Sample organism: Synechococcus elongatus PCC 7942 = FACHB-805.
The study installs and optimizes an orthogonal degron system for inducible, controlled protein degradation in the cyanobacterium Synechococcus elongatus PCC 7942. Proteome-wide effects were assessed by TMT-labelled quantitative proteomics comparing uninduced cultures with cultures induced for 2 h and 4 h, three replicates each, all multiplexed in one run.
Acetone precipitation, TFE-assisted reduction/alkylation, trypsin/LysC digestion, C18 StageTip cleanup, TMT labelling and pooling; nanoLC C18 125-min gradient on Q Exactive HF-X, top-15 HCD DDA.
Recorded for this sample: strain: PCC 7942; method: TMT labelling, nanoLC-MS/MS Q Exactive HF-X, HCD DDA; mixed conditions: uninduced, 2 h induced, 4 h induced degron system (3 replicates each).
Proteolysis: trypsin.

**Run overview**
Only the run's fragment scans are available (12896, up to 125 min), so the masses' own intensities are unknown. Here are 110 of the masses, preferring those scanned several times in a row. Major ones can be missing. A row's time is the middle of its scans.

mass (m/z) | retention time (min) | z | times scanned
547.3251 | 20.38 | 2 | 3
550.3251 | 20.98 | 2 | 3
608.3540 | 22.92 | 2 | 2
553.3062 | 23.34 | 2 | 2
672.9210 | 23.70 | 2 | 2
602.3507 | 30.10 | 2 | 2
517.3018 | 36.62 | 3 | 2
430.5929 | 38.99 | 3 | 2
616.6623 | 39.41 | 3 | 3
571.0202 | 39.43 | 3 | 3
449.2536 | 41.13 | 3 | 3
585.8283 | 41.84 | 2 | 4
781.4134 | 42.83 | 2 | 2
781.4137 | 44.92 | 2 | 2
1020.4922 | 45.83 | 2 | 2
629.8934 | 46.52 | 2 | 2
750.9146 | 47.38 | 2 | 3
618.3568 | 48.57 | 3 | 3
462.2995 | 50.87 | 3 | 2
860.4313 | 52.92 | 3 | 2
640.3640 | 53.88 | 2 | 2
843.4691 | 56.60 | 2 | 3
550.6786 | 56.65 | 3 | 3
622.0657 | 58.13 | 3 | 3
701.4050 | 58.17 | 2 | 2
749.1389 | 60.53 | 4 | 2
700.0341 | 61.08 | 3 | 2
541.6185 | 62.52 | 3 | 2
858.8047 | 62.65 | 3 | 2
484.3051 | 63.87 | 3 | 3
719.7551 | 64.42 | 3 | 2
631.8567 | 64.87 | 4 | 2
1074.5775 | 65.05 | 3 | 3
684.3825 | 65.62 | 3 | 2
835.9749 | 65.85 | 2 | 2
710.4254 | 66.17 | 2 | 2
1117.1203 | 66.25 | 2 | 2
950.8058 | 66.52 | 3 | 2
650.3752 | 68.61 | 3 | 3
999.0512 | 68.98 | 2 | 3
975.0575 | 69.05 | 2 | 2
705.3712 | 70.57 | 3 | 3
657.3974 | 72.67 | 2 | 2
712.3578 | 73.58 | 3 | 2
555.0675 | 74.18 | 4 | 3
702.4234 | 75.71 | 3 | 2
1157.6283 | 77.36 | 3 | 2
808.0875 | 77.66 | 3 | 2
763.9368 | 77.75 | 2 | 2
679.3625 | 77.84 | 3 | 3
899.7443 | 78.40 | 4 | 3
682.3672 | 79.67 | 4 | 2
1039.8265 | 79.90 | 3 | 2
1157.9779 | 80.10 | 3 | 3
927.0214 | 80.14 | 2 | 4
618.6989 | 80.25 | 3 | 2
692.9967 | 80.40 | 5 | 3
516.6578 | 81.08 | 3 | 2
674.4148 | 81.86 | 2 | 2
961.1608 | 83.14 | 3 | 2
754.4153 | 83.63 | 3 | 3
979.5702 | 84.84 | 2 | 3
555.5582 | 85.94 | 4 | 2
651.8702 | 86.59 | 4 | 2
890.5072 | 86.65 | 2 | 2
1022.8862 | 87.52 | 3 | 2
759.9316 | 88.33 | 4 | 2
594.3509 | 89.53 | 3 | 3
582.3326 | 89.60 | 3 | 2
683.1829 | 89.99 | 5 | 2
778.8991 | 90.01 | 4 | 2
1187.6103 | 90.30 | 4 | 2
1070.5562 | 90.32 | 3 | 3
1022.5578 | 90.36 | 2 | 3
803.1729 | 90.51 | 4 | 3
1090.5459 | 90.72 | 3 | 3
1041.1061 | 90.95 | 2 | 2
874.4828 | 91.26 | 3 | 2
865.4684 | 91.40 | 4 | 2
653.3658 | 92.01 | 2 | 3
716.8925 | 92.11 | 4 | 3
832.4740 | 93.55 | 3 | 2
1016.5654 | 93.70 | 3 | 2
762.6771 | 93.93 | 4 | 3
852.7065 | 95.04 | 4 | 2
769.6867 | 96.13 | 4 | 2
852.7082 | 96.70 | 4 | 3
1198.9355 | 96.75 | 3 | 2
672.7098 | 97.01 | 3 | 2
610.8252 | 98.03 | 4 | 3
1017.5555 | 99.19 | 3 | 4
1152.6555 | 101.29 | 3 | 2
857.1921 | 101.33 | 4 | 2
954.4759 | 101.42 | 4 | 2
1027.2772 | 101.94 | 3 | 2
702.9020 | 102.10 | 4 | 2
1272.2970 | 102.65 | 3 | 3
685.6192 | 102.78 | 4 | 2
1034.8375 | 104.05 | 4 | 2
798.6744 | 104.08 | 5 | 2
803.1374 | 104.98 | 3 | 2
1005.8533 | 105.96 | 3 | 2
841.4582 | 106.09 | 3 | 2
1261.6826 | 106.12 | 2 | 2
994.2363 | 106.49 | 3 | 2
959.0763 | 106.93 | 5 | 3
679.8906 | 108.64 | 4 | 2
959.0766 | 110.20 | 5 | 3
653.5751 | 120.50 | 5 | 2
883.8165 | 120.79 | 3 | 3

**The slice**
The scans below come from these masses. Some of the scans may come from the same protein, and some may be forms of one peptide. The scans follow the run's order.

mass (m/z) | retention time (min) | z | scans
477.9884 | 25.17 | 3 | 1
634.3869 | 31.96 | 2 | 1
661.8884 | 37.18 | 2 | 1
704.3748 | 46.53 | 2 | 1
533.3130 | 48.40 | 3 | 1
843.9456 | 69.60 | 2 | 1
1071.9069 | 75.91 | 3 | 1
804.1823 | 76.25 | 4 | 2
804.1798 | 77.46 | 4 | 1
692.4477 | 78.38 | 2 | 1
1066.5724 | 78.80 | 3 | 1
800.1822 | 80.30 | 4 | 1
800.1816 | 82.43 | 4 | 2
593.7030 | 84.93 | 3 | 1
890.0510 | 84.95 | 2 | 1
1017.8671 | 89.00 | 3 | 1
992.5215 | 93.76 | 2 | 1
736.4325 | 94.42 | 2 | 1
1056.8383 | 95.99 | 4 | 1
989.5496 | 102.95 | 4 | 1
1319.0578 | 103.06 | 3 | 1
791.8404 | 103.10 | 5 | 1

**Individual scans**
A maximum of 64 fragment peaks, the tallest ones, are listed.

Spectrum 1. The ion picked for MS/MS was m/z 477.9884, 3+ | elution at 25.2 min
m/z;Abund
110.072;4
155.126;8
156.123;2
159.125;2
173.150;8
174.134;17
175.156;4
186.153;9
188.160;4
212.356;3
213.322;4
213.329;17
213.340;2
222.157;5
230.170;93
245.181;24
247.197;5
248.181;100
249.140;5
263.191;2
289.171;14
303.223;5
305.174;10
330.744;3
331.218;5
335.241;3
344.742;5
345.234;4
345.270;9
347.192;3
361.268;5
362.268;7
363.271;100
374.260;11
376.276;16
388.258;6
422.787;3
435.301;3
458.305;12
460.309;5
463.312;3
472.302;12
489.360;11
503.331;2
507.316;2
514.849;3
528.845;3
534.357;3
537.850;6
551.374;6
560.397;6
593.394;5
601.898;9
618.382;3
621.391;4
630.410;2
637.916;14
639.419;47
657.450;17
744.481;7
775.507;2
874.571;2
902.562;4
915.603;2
Top candidate: (tmt)-TK(tmt)SPALK(tmt)
Match probability: 0.99
Fragment annotation: 230.17 is whole tag | 245.18 is y2(2+) | 657.45 is y4 | 376.28 is y1 | 472.30 is b5(2+) | 489.36 is y2 | 744.48 is y5 | 560.40 is y3 | 551.37 is y6(2+) | 388.26 is b3(2+) | 331.22 is b1 | 344.74 is b2(2+) | 303.22 is a1 | 528.85 is b6(2+) | 775.51 is b3

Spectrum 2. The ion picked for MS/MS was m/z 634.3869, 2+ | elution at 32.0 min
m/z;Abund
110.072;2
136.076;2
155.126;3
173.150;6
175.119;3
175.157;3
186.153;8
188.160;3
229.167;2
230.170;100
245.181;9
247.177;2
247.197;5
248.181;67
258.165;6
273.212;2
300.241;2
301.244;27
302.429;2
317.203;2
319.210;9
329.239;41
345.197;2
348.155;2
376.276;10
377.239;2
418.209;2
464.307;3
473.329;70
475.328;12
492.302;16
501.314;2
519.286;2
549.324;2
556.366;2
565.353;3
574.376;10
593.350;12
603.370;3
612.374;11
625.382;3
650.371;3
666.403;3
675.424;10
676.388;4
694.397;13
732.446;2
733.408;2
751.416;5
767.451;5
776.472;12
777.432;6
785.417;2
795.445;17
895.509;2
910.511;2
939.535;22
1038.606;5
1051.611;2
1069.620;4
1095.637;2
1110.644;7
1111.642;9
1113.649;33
Top candidate: (tmt)-VYTTTPK(tmt)
Match probability: 0.99
Fragment annotation: 230.17 is whole tag | 473.33 is y2 | 329.24 is b1 | 301.24 is a1 | 939.54 is y6 | 795.45 is b5 | 492.30 is b2 | 694.40 is b4 | 776.47 is y5 | 593.35 is b3 | 574.38 is y3 | 675.42 is y4 | 376.28 is y1 | 777.43 is b5-H2O | 767.45 is a5 | 676.39 is b4-H2O | 625.38 is precursor-H2O(2+) | 464.31 is a2 | 565.35 is a3 | 666.40 is a4 | 136.08 is Imm-Y | 556.37 is y3-H2O

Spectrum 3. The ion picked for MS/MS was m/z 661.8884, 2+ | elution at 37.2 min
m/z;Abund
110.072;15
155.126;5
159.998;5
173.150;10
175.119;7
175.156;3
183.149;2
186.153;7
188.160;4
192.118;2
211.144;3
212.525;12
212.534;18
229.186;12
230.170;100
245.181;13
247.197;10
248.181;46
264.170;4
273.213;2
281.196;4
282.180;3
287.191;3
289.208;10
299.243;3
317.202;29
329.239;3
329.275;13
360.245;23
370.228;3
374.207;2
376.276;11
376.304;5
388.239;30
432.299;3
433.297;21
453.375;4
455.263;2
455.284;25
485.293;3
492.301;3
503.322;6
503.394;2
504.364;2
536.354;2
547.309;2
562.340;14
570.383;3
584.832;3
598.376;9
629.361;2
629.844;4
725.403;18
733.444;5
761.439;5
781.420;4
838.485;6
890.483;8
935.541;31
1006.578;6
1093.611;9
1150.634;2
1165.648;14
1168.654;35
Top candidate: (tmt)-SAPLYEGK(tmt)
Match probability: 0.99
Fragment annotation: 230.17 is whole tag | 935.54 is y6 | 388.24 is b2 | 317.20 is b1 | 360.25 is a2 | 433.30 is y2 | 725.40 is y4 | 562.34 is y3 | 376.28 is y1 | 289.21 is a1 | 598.38 is b4 | 890.48 is b6 | 1006.58 is y7 | 838.49 is y5 | 733.44 is a5 | 761.44 is b5 | 570.38 is a4 | 485.29 is b3 | 370.23 is b2-H2O | 282.18 is internal APL | 374.21 is internal PLY

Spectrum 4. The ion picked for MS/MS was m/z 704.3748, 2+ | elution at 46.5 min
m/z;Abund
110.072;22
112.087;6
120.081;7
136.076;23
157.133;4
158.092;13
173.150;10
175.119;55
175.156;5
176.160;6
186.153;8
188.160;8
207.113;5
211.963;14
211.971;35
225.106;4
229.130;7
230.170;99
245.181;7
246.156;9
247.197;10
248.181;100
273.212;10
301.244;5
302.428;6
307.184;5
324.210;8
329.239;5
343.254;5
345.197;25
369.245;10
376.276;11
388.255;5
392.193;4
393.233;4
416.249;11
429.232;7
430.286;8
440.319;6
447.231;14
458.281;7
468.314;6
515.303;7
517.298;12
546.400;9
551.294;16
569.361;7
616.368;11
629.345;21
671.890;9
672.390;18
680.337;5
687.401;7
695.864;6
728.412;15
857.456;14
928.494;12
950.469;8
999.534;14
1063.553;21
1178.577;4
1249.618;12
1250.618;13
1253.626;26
Top candidate: (tmt)-DLGNVEAAYAR
Match probability: 0.99
Fragment annotation: 230.17 is whole tag | 175.12 is y1 | 345.20 is b1 | 136.08 is Imm-Y | 1063.55 is y10 | 629.35 is b4 | 551.29 is y5 | 728.41 is b5 | 999.53 is b8 | 447.23 is y8(2+) | 857.46 is b6 | 158.09 is y1-NH3 | 928.49 is b7 | 246.16 is y2 | 950.47 is y9 | 430.29 is a2 | 515.30 is b3 | 458.28 is b2 | 229.13 is y2-NH3 | 112.09 is Imm-R-NH3 | 695.86 is precursor-NH3(2+) | 680.34 is y6 | 392.19 is y3-NH3

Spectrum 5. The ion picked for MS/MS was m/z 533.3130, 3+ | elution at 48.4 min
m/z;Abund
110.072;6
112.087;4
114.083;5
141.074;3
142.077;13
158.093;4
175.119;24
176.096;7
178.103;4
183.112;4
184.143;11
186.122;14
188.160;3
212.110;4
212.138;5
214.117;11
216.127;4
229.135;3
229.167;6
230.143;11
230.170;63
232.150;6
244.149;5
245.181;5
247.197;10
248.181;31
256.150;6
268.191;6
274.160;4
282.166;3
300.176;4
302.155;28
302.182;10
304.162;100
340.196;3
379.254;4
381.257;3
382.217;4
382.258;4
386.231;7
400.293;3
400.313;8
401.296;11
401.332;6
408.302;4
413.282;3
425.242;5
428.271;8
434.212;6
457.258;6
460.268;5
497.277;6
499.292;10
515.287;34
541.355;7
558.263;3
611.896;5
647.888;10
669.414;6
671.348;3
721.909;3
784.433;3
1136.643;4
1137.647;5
Top candidate: (tmt)-PTIQQLIRDER
Match probability: 0.99
Fragment annotation: 304.16 is y2 | 230.17 is whole tag | 175.12 is y1 | 647.89 is b9(2+) | 428.27 is b2 | 541.36 is b3 | 669.41 is b4 | 112.09 is Imm-R-NH3 | 158.09 is y1-NH3 | 671.35 is y5-NH3 | 784.43 is y6-NH3 | 558.26 is y4-NH3

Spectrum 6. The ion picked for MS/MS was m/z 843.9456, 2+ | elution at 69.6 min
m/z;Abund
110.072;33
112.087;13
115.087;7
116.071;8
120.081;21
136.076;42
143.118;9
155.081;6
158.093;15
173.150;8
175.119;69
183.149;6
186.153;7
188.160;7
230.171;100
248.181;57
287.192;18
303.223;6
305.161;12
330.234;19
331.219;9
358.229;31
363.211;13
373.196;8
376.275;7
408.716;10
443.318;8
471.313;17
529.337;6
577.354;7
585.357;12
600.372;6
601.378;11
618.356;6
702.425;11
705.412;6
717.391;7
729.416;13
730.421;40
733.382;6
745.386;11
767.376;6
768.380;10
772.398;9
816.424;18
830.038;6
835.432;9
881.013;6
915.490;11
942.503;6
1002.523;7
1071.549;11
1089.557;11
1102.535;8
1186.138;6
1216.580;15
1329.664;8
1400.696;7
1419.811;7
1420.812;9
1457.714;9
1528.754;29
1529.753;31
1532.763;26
Top candidate: (tmt)-GAINC(cam)AVSSYLFR
Match probability: 0.99
Fragment annotation: 230.17 is whole tag | 175.12 is y1 | 136.08 is Imm-Y | 358.23 is b2 | 120.08 is Imm-F | 330.23 is a2 | 287.19 is b1 | 816.42 is b6 | 471.31 is b3 | 158.09 is y1-NH3 | 1216.58 is y10 | 112.09 is Imm-R-NH3 | 585.36 is b4 | 305.16 is y2-NH3 | 915.49 is b7 | 1089.56 is b9 | 745.39 is b5 | 1071.55 is b9-H2O | 772.40 is y6 | 835.43 is precursor-NH3(2+) | 1102.54 is y9 | 443.32 is a3 | 1329.66 is y11 | 1002.52 is b8 | 1400.70 is y12 | 717.39 is a5 | 942.50 is y8

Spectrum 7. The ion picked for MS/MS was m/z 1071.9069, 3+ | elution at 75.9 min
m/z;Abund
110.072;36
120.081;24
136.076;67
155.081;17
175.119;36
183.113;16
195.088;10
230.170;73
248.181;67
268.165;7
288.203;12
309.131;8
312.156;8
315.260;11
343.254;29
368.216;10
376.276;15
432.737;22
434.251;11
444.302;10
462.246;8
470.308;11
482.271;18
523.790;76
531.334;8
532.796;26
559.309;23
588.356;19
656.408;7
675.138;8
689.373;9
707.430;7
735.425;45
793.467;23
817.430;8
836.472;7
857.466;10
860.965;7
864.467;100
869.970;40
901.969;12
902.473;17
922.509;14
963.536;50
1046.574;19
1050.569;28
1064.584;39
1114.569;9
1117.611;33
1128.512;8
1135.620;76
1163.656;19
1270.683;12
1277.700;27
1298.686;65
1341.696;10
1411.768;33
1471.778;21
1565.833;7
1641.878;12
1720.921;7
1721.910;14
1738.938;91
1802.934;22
Top candidate: (tmt)-LTSGFEVTAYIPGIGHNLQEHSVVM(ox)IR
Match probability: 0.99
Fragment annotation: 864.47 is b6 | 1738.94 is y16-CH4SO | 1135.62 is b9 | 230.17 is whole tag | 136.08 is Imm-Y | 1298.69 is b10 | 963.54 is b7 | 735.43 is b5 | 869.97 is y16-CH4SO(2+) | 1064.58 is b8 | 175.12 is y1 | 110.07 is Imm-H | 1117.61 is b9-H2O | 1411.77 is b11 | 343.25 is b1 | 1050.57 is b18(2+) | 1277.70 is y11-CH4SO | 120.08 is Imm-F | 793.47 is y7-CH4SO | 1802.93 is y16 | 1471.78 is y13-CH4SO | 1046.57 is b8-H2O | 1163.66 is y10-CH4SO | 588.36 is b4 | 155.08 is internal PG | 902.47 is y16(2+)+i | 922.51 is y8-CH4SO | 1270.68 is a10 | 1641.88 is y15-CH4SO | 901.97 is y16(2+) | 288.20 is y2 | 470.31 is y4-CH4SO | 315.26 is a1 | 195.09 is internal GH | 1341.70 is y11 | 857.47 is y7 | 444.30 is b2 | 1114.57 is y9 | 462.25 is internal PGIGH | 309.13 is internal GHN | 531.33 is b3 | 836.47 is a6 | 656.41 is y6-CH4SO | 707.43 is a5 | 268.17 is internal IPG | 1565.83 is b13

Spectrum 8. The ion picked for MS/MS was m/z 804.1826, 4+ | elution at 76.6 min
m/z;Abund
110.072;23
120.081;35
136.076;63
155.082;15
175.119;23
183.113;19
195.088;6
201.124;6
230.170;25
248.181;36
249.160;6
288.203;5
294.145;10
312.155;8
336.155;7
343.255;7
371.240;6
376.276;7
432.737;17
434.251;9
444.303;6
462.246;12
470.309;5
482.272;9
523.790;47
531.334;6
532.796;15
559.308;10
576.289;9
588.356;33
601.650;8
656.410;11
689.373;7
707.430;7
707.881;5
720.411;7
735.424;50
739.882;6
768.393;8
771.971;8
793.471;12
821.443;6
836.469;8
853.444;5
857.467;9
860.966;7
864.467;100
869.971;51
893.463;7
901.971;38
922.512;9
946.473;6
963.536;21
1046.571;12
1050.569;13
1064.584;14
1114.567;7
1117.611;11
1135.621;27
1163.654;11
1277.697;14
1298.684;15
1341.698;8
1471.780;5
The same neutral mass as scan 7, in a different charge state. Shared peaks include scan 7's b10, b18(2+), y1, y2, y7, y9, y11 and y16(2+).
Top candidate: (tmt)-LTSGFEVTAYIPGIGHNLQEHSVVM(ox)IR
Match probability: 0.99
Fragment annotation: 864.47 is b6 | 136.08 is Imm-Y | 869.97 is y16-CH4SO(2+) | 735.42 is b5 | 901.97 is y16(2+) | 120.08 is Imm-F | 588.36 is b4 | 1135.62 is b9 | 230.17 is whole tag | 110.07 is Imm-H | 175.12 is y1 | 963.54 is b7 | 183.11 is internal VT-H2O | 1298.68 is b10 | 155.08 is internal PG | 1064.58 is b8 | 1277.70 is y11-CH4SO | 1050.57 is b18(2+) | 462.25 is internal PGIGH | 793.47 is y7-CH4SO | 1046.57 is b8-H2O | 1117.61 is b9-H2O | 1163.65 is y10-CH4SO | 656.41 is y6-CH4SO | 922.51 is y8-CH4SO | 857.47 is y7 | 576.29 is internal PGIGHN | 836.47 is a6 | 768.39 is y13(2+) | 1341.70 is y11 | 601.65 is y16(3+) | 707.43 is a5 | 720.41 is y6 | 343.26 is b1 | 1114.57 is y9 | 336.16 is internal TAY | 893.46 is y16-NH3(2+) | 195.09 is internal GH | 201.12 is internal VT | 444.30 is b2 | 371.24 is y3-CH4SO | 739.88 is y12(2+) | 821.44 is y15-CH4SO(2+) | 531.33 is b3 | 288.20 is y2 | 470.31 is y4-CH4SO | 1471.78 is y13-CH4SO | 707.88 is y12-CH4SO(2+) | 853.44 is y15(2+)

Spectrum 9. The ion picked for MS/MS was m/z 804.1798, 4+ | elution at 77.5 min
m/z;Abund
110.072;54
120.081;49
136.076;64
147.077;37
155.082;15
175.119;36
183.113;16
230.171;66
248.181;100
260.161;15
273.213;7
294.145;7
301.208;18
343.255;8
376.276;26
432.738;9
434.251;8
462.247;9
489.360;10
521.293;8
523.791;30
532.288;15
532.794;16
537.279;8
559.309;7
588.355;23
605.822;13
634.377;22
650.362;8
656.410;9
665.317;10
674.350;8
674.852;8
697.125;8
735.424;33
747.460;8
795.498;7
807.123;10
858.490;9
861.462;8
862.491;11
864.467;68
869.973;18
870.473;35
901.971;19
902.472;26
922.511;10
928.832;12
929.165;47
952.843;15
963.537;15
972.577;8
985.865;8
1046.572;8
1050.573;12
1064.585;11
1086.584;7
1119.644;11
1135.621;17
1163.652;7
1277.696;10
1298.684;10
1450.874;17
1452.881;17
The same neutral mass as scan 7, in a different charge state, but 2 min later. Shared peaks include that scan's b6, b7, b8, b9, b10, b18(2+), y1 and y16(2+).
Top candidate: (tmt)-LTSGFEVTAYIPGIGHNLQEHSVVM(ox)IR
Match probability: 0.90
Fragment annotation: 864.47 is b6 | 230.17 is whole tag | 136.08 is Imm-Y | 110.07 is Imm-H | 120.08 is Imm-F | 175.12 is y1 | 870.47 is y16-CH4SO(2+)+i | 735.42 is b5 | 902.47 is y16(2+)+i | 588.36 is b4 | 901.97 is y16(2+) | 869.97 is y16-CH4SO(2+) | 1135.62 is b9 | 963.54 is b7 | 605.82 is y10-NH3(2+) | 1050.57 is b18(2+) | 1064.59 is b8 | 922.51 is y8-CH4SO | 1298.68 is b10 | 1277.70 is y11-CH4SO | 462.25 is internal PGIGH | 656.41 is y6-CH4SO | 343.26 is b1 | 1046.57 is b8-H2O | 1163.65 is y10-CH4SO

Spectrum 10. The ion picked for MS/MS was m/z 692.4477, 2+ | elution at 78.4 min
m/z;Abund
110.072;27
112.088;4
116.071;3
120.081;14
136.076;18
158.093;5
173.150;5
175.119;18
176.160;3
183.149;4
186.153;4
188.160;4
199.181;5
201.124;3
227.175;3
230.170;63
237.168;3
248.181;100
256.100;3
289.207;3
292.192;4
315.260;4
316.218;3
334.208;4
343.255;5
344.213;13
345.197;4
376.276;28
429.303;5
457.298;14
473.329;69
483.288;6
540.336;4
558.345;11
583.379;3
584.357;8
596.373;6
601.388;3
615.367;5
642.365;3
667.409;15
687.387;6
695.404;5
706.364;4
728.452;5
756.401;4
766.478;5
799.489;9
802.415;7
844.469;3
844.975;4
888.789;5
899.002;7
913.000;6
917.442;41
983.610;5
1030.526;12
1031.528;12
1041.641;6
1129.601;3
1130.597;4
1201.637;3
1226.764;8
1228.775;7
Top candidate: (tmt)-INSAIAIAILR
Match probability: 0.90
Fragment annotation: 230.17 is whole tag | 175.12 is y1 | 457.30 is b2 | 799.49 is b6 | 1041.64 is y10 | 728.45 is b5 | 429.30 is a2 | 343.26 is b1 | 615.37 is b4 | 158.09 is y1-NH3 | 983.61 is b8 | 315.26 is a1 | 112.09 is Imm-R-NH3

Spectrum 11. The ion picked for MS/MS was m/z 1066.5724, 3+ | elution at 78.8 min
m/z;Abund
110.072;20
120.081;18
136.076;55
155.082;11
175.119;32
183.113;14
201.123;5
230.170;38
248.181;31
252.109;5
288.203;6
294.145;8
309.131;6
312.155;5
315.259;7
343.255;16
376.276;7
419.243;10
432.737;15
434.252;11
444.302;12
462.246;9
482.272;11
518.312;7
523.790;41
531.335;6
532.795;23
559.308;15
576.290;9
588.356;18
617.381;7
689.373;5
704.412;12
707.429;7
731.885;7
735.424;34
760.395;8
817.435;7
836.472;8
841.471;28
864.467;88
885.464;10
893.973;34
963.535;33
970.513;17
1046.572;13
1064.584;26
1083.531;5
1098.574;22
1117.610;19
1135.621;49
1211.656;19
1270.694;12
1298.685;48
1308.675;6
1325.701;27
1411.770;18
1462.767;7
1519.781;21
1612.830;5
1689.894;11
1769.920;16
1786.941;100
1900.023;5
Against scan 9, the neutral mass is about 15.99 Da lighter. Shared peaks include that scan's b4, b5, b6, b7, b8, b9, b10 and y1. Moved by the same mass, divided by the ion's charge: that scan's y16(2+) to 893.97.
Top candidate: (tmt)-LTSGFEVTAYIPGIGHNLQEHSVVMIR
Match probability: 0.99
Fragment annotation: 1786.94 is y16 | 864.47 is b6 | 136.08 is Imm-Y | 1135.62 is b9 | 1298.69 is b10 | 230.17 is whole tag | 735.42 is b5 | 893.97 is y16(2+) | 963.54 is b7 | 175.12 is y1 | 841.47 is y7 | 1325.70 is y11 | 1064.58 is b8 | 1098.57 is y9 | 1519.78 is y13 | 110.07 is Imm-H | 1211.66 is y10 | 1117.61 is b9-H2O | 588.36 is b4 | 1411.77 is b11 | 120.08 is Imm-F | 970.51 is y8 | 1769.92 is y16-NH3 | 343.26 is b1 | 183.11 is internal VT-H2O | 1046.57 is b8-H2O | 704.41 is y6 | 444.30 is b2 | 1270.69 is a10 | 155.08 is internal PG | 1689.89 is y15 | 419.24 is y3 | 885.46 is y16-NH3(2+) | 576.29 is internal PGIGHN | 462.25 is internal PGIGH | 836.47 is a6 | 760.40 is y13(2+) | 617.38 is y5 | 315.26 is a1 | 1462.77 is y12 | 518.31 is y4 | 731.89 is y12(2+) | 707.43 is a5 | 531.34 is b3 | 1308.68 is y11-NH3 | 288.20 is y2 | 309.13 is internal GHN | 1900.02 is y17 | 252.11 is internal HN | 201.12 is internal VT

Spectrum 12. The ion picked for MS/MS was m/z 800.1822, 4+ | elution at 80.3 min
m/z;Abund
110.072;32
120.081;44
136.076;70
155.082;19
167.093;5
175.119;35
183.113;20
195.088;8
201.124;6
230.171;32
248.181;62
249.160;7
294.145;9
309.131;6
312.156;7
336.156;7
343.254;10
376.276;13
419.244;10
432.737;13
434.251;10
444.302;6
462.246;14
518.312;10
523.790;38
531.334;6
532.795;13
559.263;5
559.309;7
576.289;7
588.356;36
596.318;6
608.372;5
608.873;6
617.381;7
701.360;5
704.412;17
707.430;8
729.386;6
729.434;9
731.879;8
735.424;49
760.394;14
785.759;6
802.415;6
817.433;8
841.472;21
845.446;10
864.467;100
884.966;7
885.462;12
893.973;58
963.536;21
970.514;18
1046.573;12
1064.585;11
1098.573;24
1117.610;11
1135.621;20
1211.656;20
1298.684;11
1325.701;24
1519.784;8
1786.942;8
The same neutral mass as scan 11, at another charge. Recurring here: scan 11's y9, y10, y11, y12(2+), y13, y13(2+), y16 and y16(2+).
Top candidate: (tmt)-LTSGFEVTAYIPGIGHNLQEHSVVMIR
Match probability: 0.99
Fragment annotation: 864.47 is b6 | 136.08 is Imm-Y | 893.97 is y16(2+) | 735.42 is b5 | 120.08 is Imm-F | 588.36 is b4 | 175.12 is y1 | 230.17 is whole tag | 110.07 is Imm-H | 1325.70 is y11 | 1098.57 is y9 | 841.47 is y7 | 963.54 is b7 | 1135.62 is b9 | 183.11 is internal VT-H2O | 1211.66 is y10 | 155.08 is internal PG | 970.51 is y8 | 704.41 is y6 | 462.25 is internal PGIGH | 760.39 is y13(2+) | 885.46 is y16-NH3(2+) | 1046.57 is b8-H2O | 1064.59 is b8 | 1117.61 is b9-H2O | 1298.68 is b10 | 518.31 is y4 | 419.24 is y3 | 845.45 is y15(2+) | 343.25 is b1 | 731.88 is y12(2+) | 195.09 is internal GH | 1786.94 is y16 | 1519.78 is y13 | 707.43 is a5 | 884.97 is y16-H2O(2+) | 576.29 is internal PGIGHN | 336.16 is internal TAY | 617.38 is y5 | 309.13 is internal GHN | 444.30 is b2 | 201.12 is internal VT | 596.32 is y16(3+) | 531.33 is b3 | 167.09 is internal GH-CO

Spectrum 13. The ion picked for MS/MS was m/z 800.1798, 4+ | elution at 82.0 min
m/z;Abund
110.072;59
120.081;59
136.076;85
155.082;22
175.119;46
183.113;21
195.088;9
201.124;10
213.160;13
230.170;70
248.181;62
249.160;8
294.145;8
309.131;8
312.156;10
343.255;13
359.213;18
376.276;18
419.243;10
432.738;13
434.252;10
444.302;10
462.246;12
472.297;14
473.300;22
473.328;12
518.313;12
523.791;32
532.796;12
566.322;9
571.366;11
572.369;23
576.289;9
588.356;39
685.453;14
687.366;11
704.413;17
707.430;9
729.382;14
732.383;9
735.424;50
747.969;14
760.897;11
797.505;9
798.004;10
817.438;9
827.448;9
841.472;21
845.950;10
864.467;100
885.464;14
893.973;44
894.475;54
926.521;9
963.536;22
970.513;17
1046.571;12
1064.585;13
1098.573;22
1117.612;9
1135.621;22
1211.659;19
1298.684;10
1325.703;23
The same neutral mass as scan 11, in a different charge state, but 3 min later. The peaks in common include that scan's y4, y6, y7, y8, y9, y10, y11 and y16(2+).
Top candidate: (tmt)-LTSGFEVTAYIPGIGHNLQEHSVVMIR
Match probability: 0.99
Fragment annotation: 864.47 is b6 | 136.08 is Imm-Y | 230.17 is whole tag | 120.08 is Imm-F | 110.07 is Imm-H | 894.48 is y16(2+)+i | 735.42 is b5 | 175.12 is y1 | 893.97 is y16(2+) | 588.36 is b4 | 1325.70 is y11 | 1135.62 is b9 | 155.08 is internal PG | 963.54 is b7 | 1098.57 is y9 | 841.47 is y7 | 183.11 is internal VT-H2O | 1211.66 is y10 | 970.51 is y8 | 704.41 is y6 | 885.46 is y16-NH3(2+) | 343.26 is b1 | 1064.59 is b8 | 462.25 is internal PGIGH | 1046.57 is b8-H2O | 518.31 is y4 | 419.24 is y3 | 201.12 is internal VT | 1298.68 is b10 | 444.30 is b2 | 1117.61 is b9-H2O | 576.29 is internal PGIGHN | 195.09 is internal GH | 707.43 is a5 | 309.13 is internal GHN

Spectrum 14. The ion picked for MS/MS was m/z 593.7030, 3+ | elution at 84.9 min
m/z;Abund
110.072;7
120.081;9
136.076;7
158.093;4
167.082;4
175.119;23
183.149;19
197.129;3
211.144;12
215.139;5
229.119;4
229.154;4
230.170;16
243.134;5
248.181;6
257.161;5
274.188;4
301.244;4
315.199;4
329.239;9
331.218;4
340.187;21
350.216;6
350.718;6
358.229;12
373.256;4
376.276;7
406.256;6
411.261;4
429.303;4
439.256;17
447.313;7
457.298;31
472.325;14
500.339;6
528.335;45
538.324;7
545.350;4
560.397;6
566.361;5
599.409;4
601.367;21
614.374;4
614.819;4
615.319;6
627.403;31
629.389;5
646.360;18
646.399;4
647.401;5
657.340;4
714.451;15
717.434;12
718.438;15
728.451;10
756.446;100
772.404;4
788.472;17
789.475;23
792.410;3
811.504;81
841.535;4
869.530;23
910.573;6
Top candidate: (tmt)-VQAVEIVPLEVVVR
Match probability: 0.99
Fragment annotation: 756.45 is b5 | 811.50 is y7 | 528.34 is b3 | 627.40 is b4 | 457.30 is b2 | 869.53 is b6 | 175.12 is y1 | 340.19 is internal PLE | 601.37 is y5 | 183.15 is internal PL-CO | 439.26 is internal EIVP | 230.17 is whole tag | 714.45 is y6 | 472.33 is y4 | 211.14 is internal PL | 728.45 is a5 | 329.24 is b1 | 538.32 is internal PLEVV | 910.57 is y8 | 406.26 is y7(2+) | 500.34 is a3 | 243.13 is internal EI | 257.16 is y2-NH3 | 215.14 is internal EI-CO | 229.12 is internal VE | 599.41 is a4 | 429.30 is a2 | 158.09 is y1-NH3 | 373.26 is y3 | 841.54 is a6 | 301.24 is a1 | 274.19 is y2 | 197.13 is internal VP

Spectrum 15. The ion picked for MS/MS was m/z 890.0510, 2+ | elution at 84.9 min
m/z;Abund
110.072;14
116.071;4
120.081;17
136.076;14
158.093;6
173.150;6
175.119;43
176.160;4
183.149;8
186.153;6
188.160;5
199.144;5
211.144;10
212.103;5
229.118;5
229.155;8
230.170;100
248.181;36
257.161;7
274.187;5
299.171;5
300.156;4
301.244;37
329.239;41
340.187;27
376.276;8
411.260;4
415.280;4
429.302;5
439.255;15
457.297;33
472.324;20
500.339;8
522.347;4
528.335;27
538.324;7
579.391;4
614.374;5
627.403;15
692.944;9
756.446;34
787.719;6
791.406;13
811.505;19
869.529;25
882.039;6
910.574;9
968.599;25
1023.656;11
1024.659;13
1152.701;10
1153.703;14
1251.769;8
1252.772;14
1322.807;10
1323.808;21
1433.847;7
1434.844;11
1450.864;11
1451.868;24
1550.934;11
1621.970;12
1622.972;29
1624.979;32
Same neutral mass as scan 14, in a different charge state and at about the same time. Recurring here: that scan's b4, b5, b6, y1, y2, y4, y7 and y8.
Top candidate: (tmt)-VQAVEIVPLEVVVR
Match probability: 0.99
Fragment annotation: 230.17 is whole tag | 175.12 is y1 | 329.24 is b1 | 301.24 is a1 | 756.45 is b5 | 457.30 is b2 | 528.34 is b3 | 340.19 is internal PLE | 869.53 is b6 | 968.60 is b7 | 472.32 is y4 | 811.51 is y7 | 439.26 is internal EIVP | 627.40 is b4 | 1153.70 is y10+i | 1024.66 is y9+i | 1023.66 is y9 | 1450.86 is y13 | 1434.84 is y13-NH3+i | 1322.81 is y12 | 1152.70 is y10 | 211.14 is internal PL | 910.57 is y8 | 183.15 is internal PL-CO | 500.34 is a3 | 1251.77 is y11 | 257.16 is y2-NH3 | 538.32 is internal PLEVV | 1433.85 is y13-NH3 | 158.09 is y1-NH3 | 429.30 is a2 | 199.14 is internal VV | 229.12 is internal VE | 299.17 is internal QAV | 274.19 is y2 | 300.16 is internal AVE

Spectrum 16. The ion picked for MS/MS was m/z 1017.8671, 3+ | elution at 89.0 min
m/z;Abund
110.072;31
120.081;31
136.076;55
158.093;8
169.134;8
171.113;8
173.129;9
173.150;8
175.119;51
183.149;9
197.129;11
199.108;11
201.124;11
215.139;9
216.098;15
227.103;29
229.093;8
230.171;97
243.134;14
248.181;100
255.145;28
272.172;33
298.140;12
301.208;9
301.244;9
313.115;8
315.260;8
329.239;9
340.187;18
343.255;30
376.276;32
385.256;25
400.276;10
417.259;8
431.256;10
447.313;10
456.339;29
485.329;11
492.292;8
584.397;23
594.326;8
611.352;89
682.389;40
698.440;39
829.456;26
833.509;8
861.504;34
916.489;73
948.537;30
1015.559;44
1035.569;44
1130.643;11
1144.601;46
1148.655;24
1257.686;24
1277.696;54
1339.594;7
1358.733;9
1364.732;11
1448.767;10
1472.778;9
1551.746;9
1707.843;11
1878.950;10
Top candidate: (tmt)-IIQNYSSLESTNNTLEVSFAPELPR
Match probability: 0.99
Fragment annotation: 230.17 is whole tag | 611.35 is y5 | 916.49 is y8 | 136.08 is Imm-Y | 1277.70 is b9 | 175.12 is y1 | 1144.60 is y10 | 1015.56 is y9 | 1035.57 is b7 | 682.39 is y6 | 698.44 is b4 | 861.50 is b5 | 272.17 is y2 | 120.08 is Imm-F | 343.26 is b1 | 948.54 is b6 | 227.10 is internal PE | 456.34 is b2 | 255.15 is y2-NH3 | 829.46 is y7 | 385.26 is y3 | 1257.69 is y11 | 1148.66 is b8 | 584.40 is b3 | 340.19 is internal PEL | 216.10 is internal TN | 243.13 is internal LE | 298.14 is internal APE | 1364.73 is b10 | 201.12 is internal SL | 1130.64 is b8-H2O | 199.11 is internal PE-CO | 197.13 is internal TL-H2O | 215.14 is internal TL | 173.13 is internal SL-CO | 1472.78 is y13 | 1358.73 is y12 | 833.51 is a5 | 315.26 is a1 | 229.09 is internal NN | 158.09 is y1-NH3 | 594.33 is y5-NH3

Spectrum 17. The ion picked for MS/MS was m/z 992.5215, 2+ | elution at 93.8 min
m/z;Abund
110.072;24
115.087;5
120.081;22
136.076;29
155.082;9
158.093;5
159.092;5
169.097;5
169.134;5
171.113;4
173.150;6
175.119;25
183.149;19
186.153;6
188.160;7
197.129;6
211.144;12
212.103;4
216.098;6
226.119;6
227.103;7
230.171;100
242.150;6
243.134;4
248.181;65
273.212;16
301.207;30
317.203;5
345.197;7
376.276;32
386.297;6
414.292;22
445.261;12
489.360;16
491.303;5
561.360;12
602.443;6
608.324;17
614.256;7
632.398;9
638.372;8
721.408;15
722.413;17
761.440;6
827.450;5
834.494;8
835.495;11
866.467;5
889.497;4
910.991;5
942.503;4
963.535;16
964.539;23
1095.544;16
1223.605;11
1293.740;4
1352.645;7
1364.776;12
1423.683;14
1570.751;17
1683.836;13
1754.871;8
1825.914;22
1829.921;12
Top candidate: not identified

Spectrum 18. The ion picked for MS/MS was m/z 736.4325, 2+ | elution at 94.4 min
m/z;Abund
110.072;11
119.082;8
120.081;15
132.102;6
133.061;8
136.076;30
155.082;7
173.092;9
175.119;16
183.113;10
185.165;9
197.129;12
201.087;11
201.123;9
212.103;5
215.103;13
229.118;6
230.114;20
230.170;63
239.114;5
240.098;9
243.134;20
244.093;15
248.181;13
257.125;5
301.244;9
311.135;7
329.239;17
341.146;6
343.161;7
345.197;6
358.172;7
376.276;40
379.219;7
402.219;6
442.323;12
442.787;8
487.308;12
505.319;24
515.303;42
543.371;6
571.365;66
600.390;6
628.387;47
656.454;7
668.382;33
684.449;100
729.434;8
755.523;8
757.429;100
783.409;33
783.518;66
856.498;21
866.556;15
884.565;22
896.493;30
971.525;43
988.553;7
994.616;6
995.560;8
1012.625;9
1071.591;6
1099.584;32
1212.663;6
Top candidate: (tmt)-VLELVTQQAEL
Match probability: 0.99
Fragment annotation: 684.45 is b4 | 783.52 is b5 | 571.37 is b3 | 230.17 is whole tag | 884.57 is b6 | 243.13 is y2-H2O | 329.24 is b1 | 866.56 is b6-H2O | 442.32 is b2 | 301.24 is a1 | 1012.63 is b7 | 755.52 is a5 | 656.45 is a4 | 358.17 is internal TQQ | 543.37 is a3 | 132.10 is y1 | 994.62 is b7-H2O
Apparently also in the isolation window: (tmt)-DGLLEVDQLVIDYEK(tmt) (3+, m/z 736.41): 376.28 is y1 | 402.22 is b2 | 505.32 is y2 | 515.30 is b3 | 628.39 is b4 | 668.38 is y3 | 757.43 is b5 | 783.41 is y4 | 856.50 is b6 | 896.49 is y5 | 971.53 is b7 | 995.56 is y6 | 1099.58 is b8 | 1212.66 is b9

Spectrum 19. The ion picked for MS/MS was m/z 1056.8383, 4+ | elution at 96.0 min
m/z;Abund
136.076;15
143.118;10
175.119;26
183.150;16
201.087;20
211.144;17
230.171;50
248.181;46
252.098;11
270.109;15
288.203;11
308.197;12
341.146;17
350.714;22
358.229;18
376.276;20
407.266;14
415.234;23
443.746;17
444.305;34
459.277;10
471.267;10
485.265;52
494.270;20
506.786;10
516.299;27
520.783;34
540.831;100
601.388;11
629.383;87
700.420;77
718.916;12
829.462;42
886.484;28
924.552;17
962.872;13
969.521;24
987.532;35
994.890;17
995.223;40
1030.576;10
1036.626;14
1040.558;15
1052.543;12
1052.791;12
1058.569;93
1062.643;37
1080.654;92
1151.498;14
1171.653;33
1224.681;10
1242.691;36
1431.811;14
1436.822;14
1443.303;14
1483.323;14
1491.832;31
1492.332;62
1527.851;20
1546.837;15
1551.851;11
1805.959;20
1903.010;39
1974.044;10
Top candidate: (tmt)-QTGIAEGTAIAPPLVEFYLK(tmt)DDALGDPLLTPDRLR
Match probability: 0.99
Fragment annotation: 540.83 is y9(2+) | 1058.57 is b9 | 1080.65 is y9 | 629.38 is b4 | 700.42 is b5 | 1492.33 is y24(2+)+i | 230.17 is whole tag | 829.46 is b6 | 995.22 is y24(3+)+i | 1062.64 is y9-H2O | 1242.69 is b11 | 987.53 is b8 | 444.31 is y3 | 1171.65 is b10 | 1491.83 is y24(2+) | 886.48 is b7 | 516.30 is b3 | 175.12 is y1 | 969.52 is b8-H2O | 201.09 is internal AE | 358.23 is b1 | 211.14 is internal PL | 994.89 is y24(3+) | 183.15 is internal PL-CO | 270.11 is internal GDP | 136.08 is Imm-Y | 1040.56 is b9-H2O | 407.27 is internal PPLV | 1483.32 is y24-NH3(2+) | 1443.30 is y23(2+) | 718.92 is y13(2+) | 308.20 is internal PPL | 288.20 is y2 | 601.39 is a4 | 1551.85 is y14 | 1224.68 is b11-H2O | 459.28 is b2 | 1030.58 is a9

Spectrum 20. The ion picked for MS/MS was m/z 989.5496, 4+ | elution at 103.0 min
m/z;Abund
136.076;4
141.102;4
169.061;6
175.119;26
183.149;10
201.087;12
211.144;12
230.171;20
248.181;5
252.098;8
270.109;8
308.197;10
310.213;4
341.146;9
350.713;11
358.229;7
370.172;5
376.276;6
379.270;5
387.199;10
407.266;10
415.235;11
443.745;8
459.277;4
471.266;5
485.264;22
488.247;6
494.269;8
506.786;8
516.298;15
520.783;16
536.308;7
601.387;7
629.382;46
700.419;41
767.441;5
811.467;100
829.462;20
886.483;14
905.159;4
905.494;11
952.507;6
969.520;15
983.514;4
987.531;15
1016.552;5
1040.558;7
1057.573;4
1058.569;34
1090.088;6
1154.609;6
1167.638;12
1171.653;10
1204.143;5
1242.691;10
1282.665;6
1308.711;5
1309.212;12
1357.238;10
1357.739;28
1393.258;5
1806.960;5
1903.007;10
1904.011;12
Against scan 19, the neutral mass is about 269.15 Da lighter. The peaks in common include that scan's b5, b6, b7, b8, b9, b10, b11 and y1. Shifted by that mass, divided by the ion's charge: scan 19's y23(2+) to 1308.71 (y21(2+) here), y24(2+) to 1357.24 (y22(2+) here), y24(3+) to 905.16 (y22(3+) here).
Top candidate: (tmt)-QTGIAEGTAIAPPLVEFYLK(tmt)DDALGDPLLTPDR
Match probability: 0.99
Fragment annotation: 811.47 is y7 | 629.38 is b4 | 700.42 is b5 | 1058.57 is b9 | 1357.74 is y22(2+)+i | 175.12 is y1 | 829.46 is b6 | 230.17 is whole tag | 516.30 is b3 | 969.52 is b8-H2O | 987.53 is b8 | 886.48 is b7 | 211.14 is internal PL | 1309.21 is y21(2+)+i | 1167.64 is y11 | 201.09 is internal AE | 905.49 is y22(3+)+i | 183.15 is internal PL-CO | 1357.24 is y22(2+) | 308.20 is internal PPL | 387.20 is y3 | 1171.65 is b10 | 1242.69 is b11 | 407.27 is internal PPLV | 270.11 is internal GDP | 601.39 is a4 | 1040.56 is b9-H2O | 536.31 is internal PPLVE | 358.23 is b1 | 1282.67 is y12 | 488.25 is y4 | 370.17 is y3-NH3 | 1308.71 is y21(2+) | 905.16 is y22(3+) | 310.21 is internal PLV | 983.51 is y9 | 459.28 is b2 | 136.08 is Imm-Y

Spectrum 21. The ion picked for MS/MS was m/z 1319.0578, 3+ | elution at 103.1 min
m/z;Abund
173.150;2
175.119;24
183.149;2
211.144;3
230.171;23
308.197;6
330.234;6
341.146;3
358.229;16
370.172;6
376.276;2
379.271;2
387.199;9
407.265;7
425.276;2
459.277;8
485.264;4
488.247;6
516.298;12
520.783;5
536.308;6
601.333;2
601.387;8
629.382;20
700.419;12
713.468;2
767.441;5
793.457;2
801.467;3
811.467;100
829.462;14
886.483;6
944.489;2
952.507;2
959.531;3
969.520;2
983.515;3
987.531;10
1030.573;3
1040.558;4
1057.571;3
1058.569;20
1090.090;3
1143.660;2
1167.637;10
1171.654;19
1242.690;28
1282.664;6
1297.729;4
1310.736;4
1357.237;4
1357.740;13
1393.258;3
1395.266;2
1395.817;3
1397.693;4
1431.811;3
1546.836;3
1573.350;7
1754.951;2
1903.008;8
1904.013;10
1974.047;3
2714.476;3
Same neutral mass as scan 20, in a different charge state and at about the same time. The peaks in common include scan 20's y1, y3, y4, y7, y9, y11, y12 and y22(2+).
Top candidate: (tmt)-QTGIAEGTAIAPPLVEFYLK(tmt)DDALGDPLLTPDR
Match probability: 0.99
Fragment annotation: 811.47 is y7 | 1242.69 is b11 | 175.12 is y1 | 230.17 is whole tag | 1058.57 is b9 | 629.38 is b4 | 1171.65 is b10 | 358.23 is b1 | 829.46 is b6 | 1357.74 is y22(2+)+i | 700.42 is b5 | 516.30 is b3 | 1167.64 is y11 | 987.53 is b8 | 387.20 is y3 | 601.39 is a4 | 459.28 is b2 | 407.27 is internal PPLV | 330.23 is a1 | 1282.66 is y12 | 536.31 is internal PPLVE | 308.20 is internal PPL | 370.17 is y3-NH3 | 886.48 is b7 | 488.25 is y4 | 1357.24 is y22(2+) | 1040.56 is b9-H2O | 1397.69 is y13 | 211.14 is internal PL | 983.52 is y9 | 1030.57 is a9 | 959.53 is a8 | 801.47 is a6 | 183.15 is internal PL-CO | 793.46 is y7-H2O | 969.52 is b8-H2O | 601.33 is y5 | 1754.95 is y14 | 425.28 is internal PLLT | 1143.66 is a10

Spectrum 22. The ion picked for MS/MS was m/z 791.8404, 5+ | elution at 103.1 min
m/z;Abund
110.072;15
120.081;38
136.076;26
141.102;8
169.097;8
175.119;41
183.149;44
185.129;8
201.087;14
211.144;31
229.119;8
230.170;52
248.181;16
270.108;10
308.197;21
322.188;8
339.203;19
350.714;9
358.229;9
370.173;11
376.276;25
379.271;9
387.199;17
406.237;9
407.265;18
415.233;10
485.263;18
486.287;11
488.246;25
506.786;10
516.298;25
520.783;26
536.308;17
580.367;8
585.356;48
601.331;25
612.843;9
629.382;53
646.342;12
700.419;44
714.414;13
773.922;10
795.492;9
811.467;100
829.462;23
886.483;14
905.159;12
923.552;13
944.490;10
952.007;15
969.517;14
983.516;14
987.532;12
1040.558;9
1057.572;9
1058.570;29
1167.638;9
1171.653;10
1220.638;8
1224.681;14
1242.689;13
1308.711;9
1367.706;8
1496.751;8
The same neutral mass as scan 20, in a different charge state and at about the same time. Recurring here: that scan's y1, y3, y4, y7, y9, y11, y21(2+) and y22(3+).
Top candidate: (tmt)-QTGIAEGTAIAPPLVEFYLK(tmt)DDALGDPLLTPDR
Match probability: 0.99
Fragment annotation: 811.47 is y7 | 629.38 is b4 | 230.17 is whole tag | 183.15 is internal PL-CO | 700.42 is b5 | 175.12 is y1 | 120.08 is Imm-F | 211.14 is internal PL | 1058.57 is b9 | 136.08 is Imm-Y | 516.30 is b3 | 488.25 is y4 | 601.33 is y5 | 829.46 is b6 | 308.20 is internal PPL | 407.27 is internal PPLV | 536.31 is internal PPLVE | 387.20 is y3 | 201.09 is internal AE | 969.52 is b8-H2O | 983.52 is y9 | 1224.68 is b11-H2O | 886.48 is b7 | 1242.69 is b11 | 714.41 is y6 | 905.16 is y22(3+) | 987.53 is b8 | 370.17 is y3-NH3 | 270.11 is internal GDP | 1171.65 is b10 | 1040.56 is b9-H2O | 406.24 is y7(2+) | 1308.71 is y21(2+) | 1167.64 is y11 | 358.23 is b1 | 229.12 is internal VE | 141.10 is internal AP-CO | 169.10 is internal AP | 185.13 is internal IA

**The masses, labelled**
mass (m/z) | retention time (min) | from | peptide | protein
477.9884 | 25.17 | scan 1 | (tmt)-TK(tmt)SPALK(tmt) | rpsL
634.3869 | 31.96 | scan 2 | (tmt)-VYTTTPK(tmt) | rpsL
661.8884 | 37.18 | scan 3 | (tmt)-SAPLYEGK(tmt) | purC
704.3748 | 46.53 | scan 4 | (tmt)-DLGNVEAAYAR | purC
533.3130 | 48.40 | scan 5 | (tmt)-PTIQQLIRDER | rpsL
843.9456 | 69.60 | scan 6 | (tmt)-GAINC(cam)AVSSYLFR | purC
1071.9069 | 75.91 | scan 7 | (tmt)-LTSGFEVTAYIPGIGHNLQEHSVVM(ox)IR | rpsL
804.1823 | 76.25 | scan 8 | (tmt)-LTSGFEVTAYIPGIGHNLQEHSVVM(ox)IR | rpsL
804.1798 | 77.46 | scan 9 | (tmt)-LTSGFEVTAYIPGIGHNLQEHSVVM(ox)IR | rpsL
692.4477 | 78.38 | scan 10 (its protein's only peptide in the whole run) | (tmt)-INSAIAIAILR | tetrahydrofolate synthase (Q31PP5) (rests on one peptide)
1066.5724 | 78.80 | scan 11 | (tmt)-LTSGFEVTAYIPGIGHNLQEHSVVMIR | rpsL
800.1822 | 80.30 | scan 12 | (tmt)-LTSGFEVTAYIPGIGHNLQEHSVVMIR | rpsL
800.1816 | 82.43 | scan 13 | (tmt)-LTSGFEVTAYIPGIGHNLQEHSVVMIR | rpsL
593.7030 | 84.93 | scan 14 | (tmt)-VQAVEIVPLEVVVR | purC
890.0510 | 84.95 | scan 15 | (tmt)-VQAVEIVPLEVVVR | purC
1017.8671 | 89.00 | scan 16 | (tmt)-IIQNYSSLESTNNTLEVSFAPELPR | ANL58 (Q8KUT3)
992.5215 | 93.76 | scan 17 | unknown | -
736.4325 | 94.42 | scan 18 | (tmt)-VLELVTQQAEL | purC
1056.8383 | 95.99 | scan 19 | (tmt)-QTGIAEGTAIAPPLVEFYLK(tmt)DDALGDPLLTPDRLR | purC
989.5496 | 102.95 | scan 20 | (tmt)-QTGIAEGTAIAPPLVEFYLK(tmt)DDALGDPLLTPDR | purC
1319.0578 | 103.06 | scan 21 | (tmt)-QTGIAEGTAIAPPLVEFYLK(tmt)DDALGDPLLTPDR | purC
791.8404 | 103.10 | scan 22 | (tmt)-QTGIAEGTAIAPPLVEFYLK(tmt)DDALGDPLLTPDR | purC

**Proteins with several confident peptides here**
- Scans 1, 2, 5, 7, 8, 9, 11, 12 and 13: 4 peptides of Small ribosomal subunit protein uS12 (rpsL, P63200). These scans cover residues 2-12, 19-25, 37-43 and 57-83 of its 124 residues.
- Scans 3, 4, 6, 14, 15, 18, 19, 20, 21 and 22: 7 peptides of Phosphoribosylaminoimidazole-succinocarboxamide synthase (purC, Q31PR2). These scans cover residues 2-9, 45-57, 79-92, 102-136 and 220-241 of its 241 residues.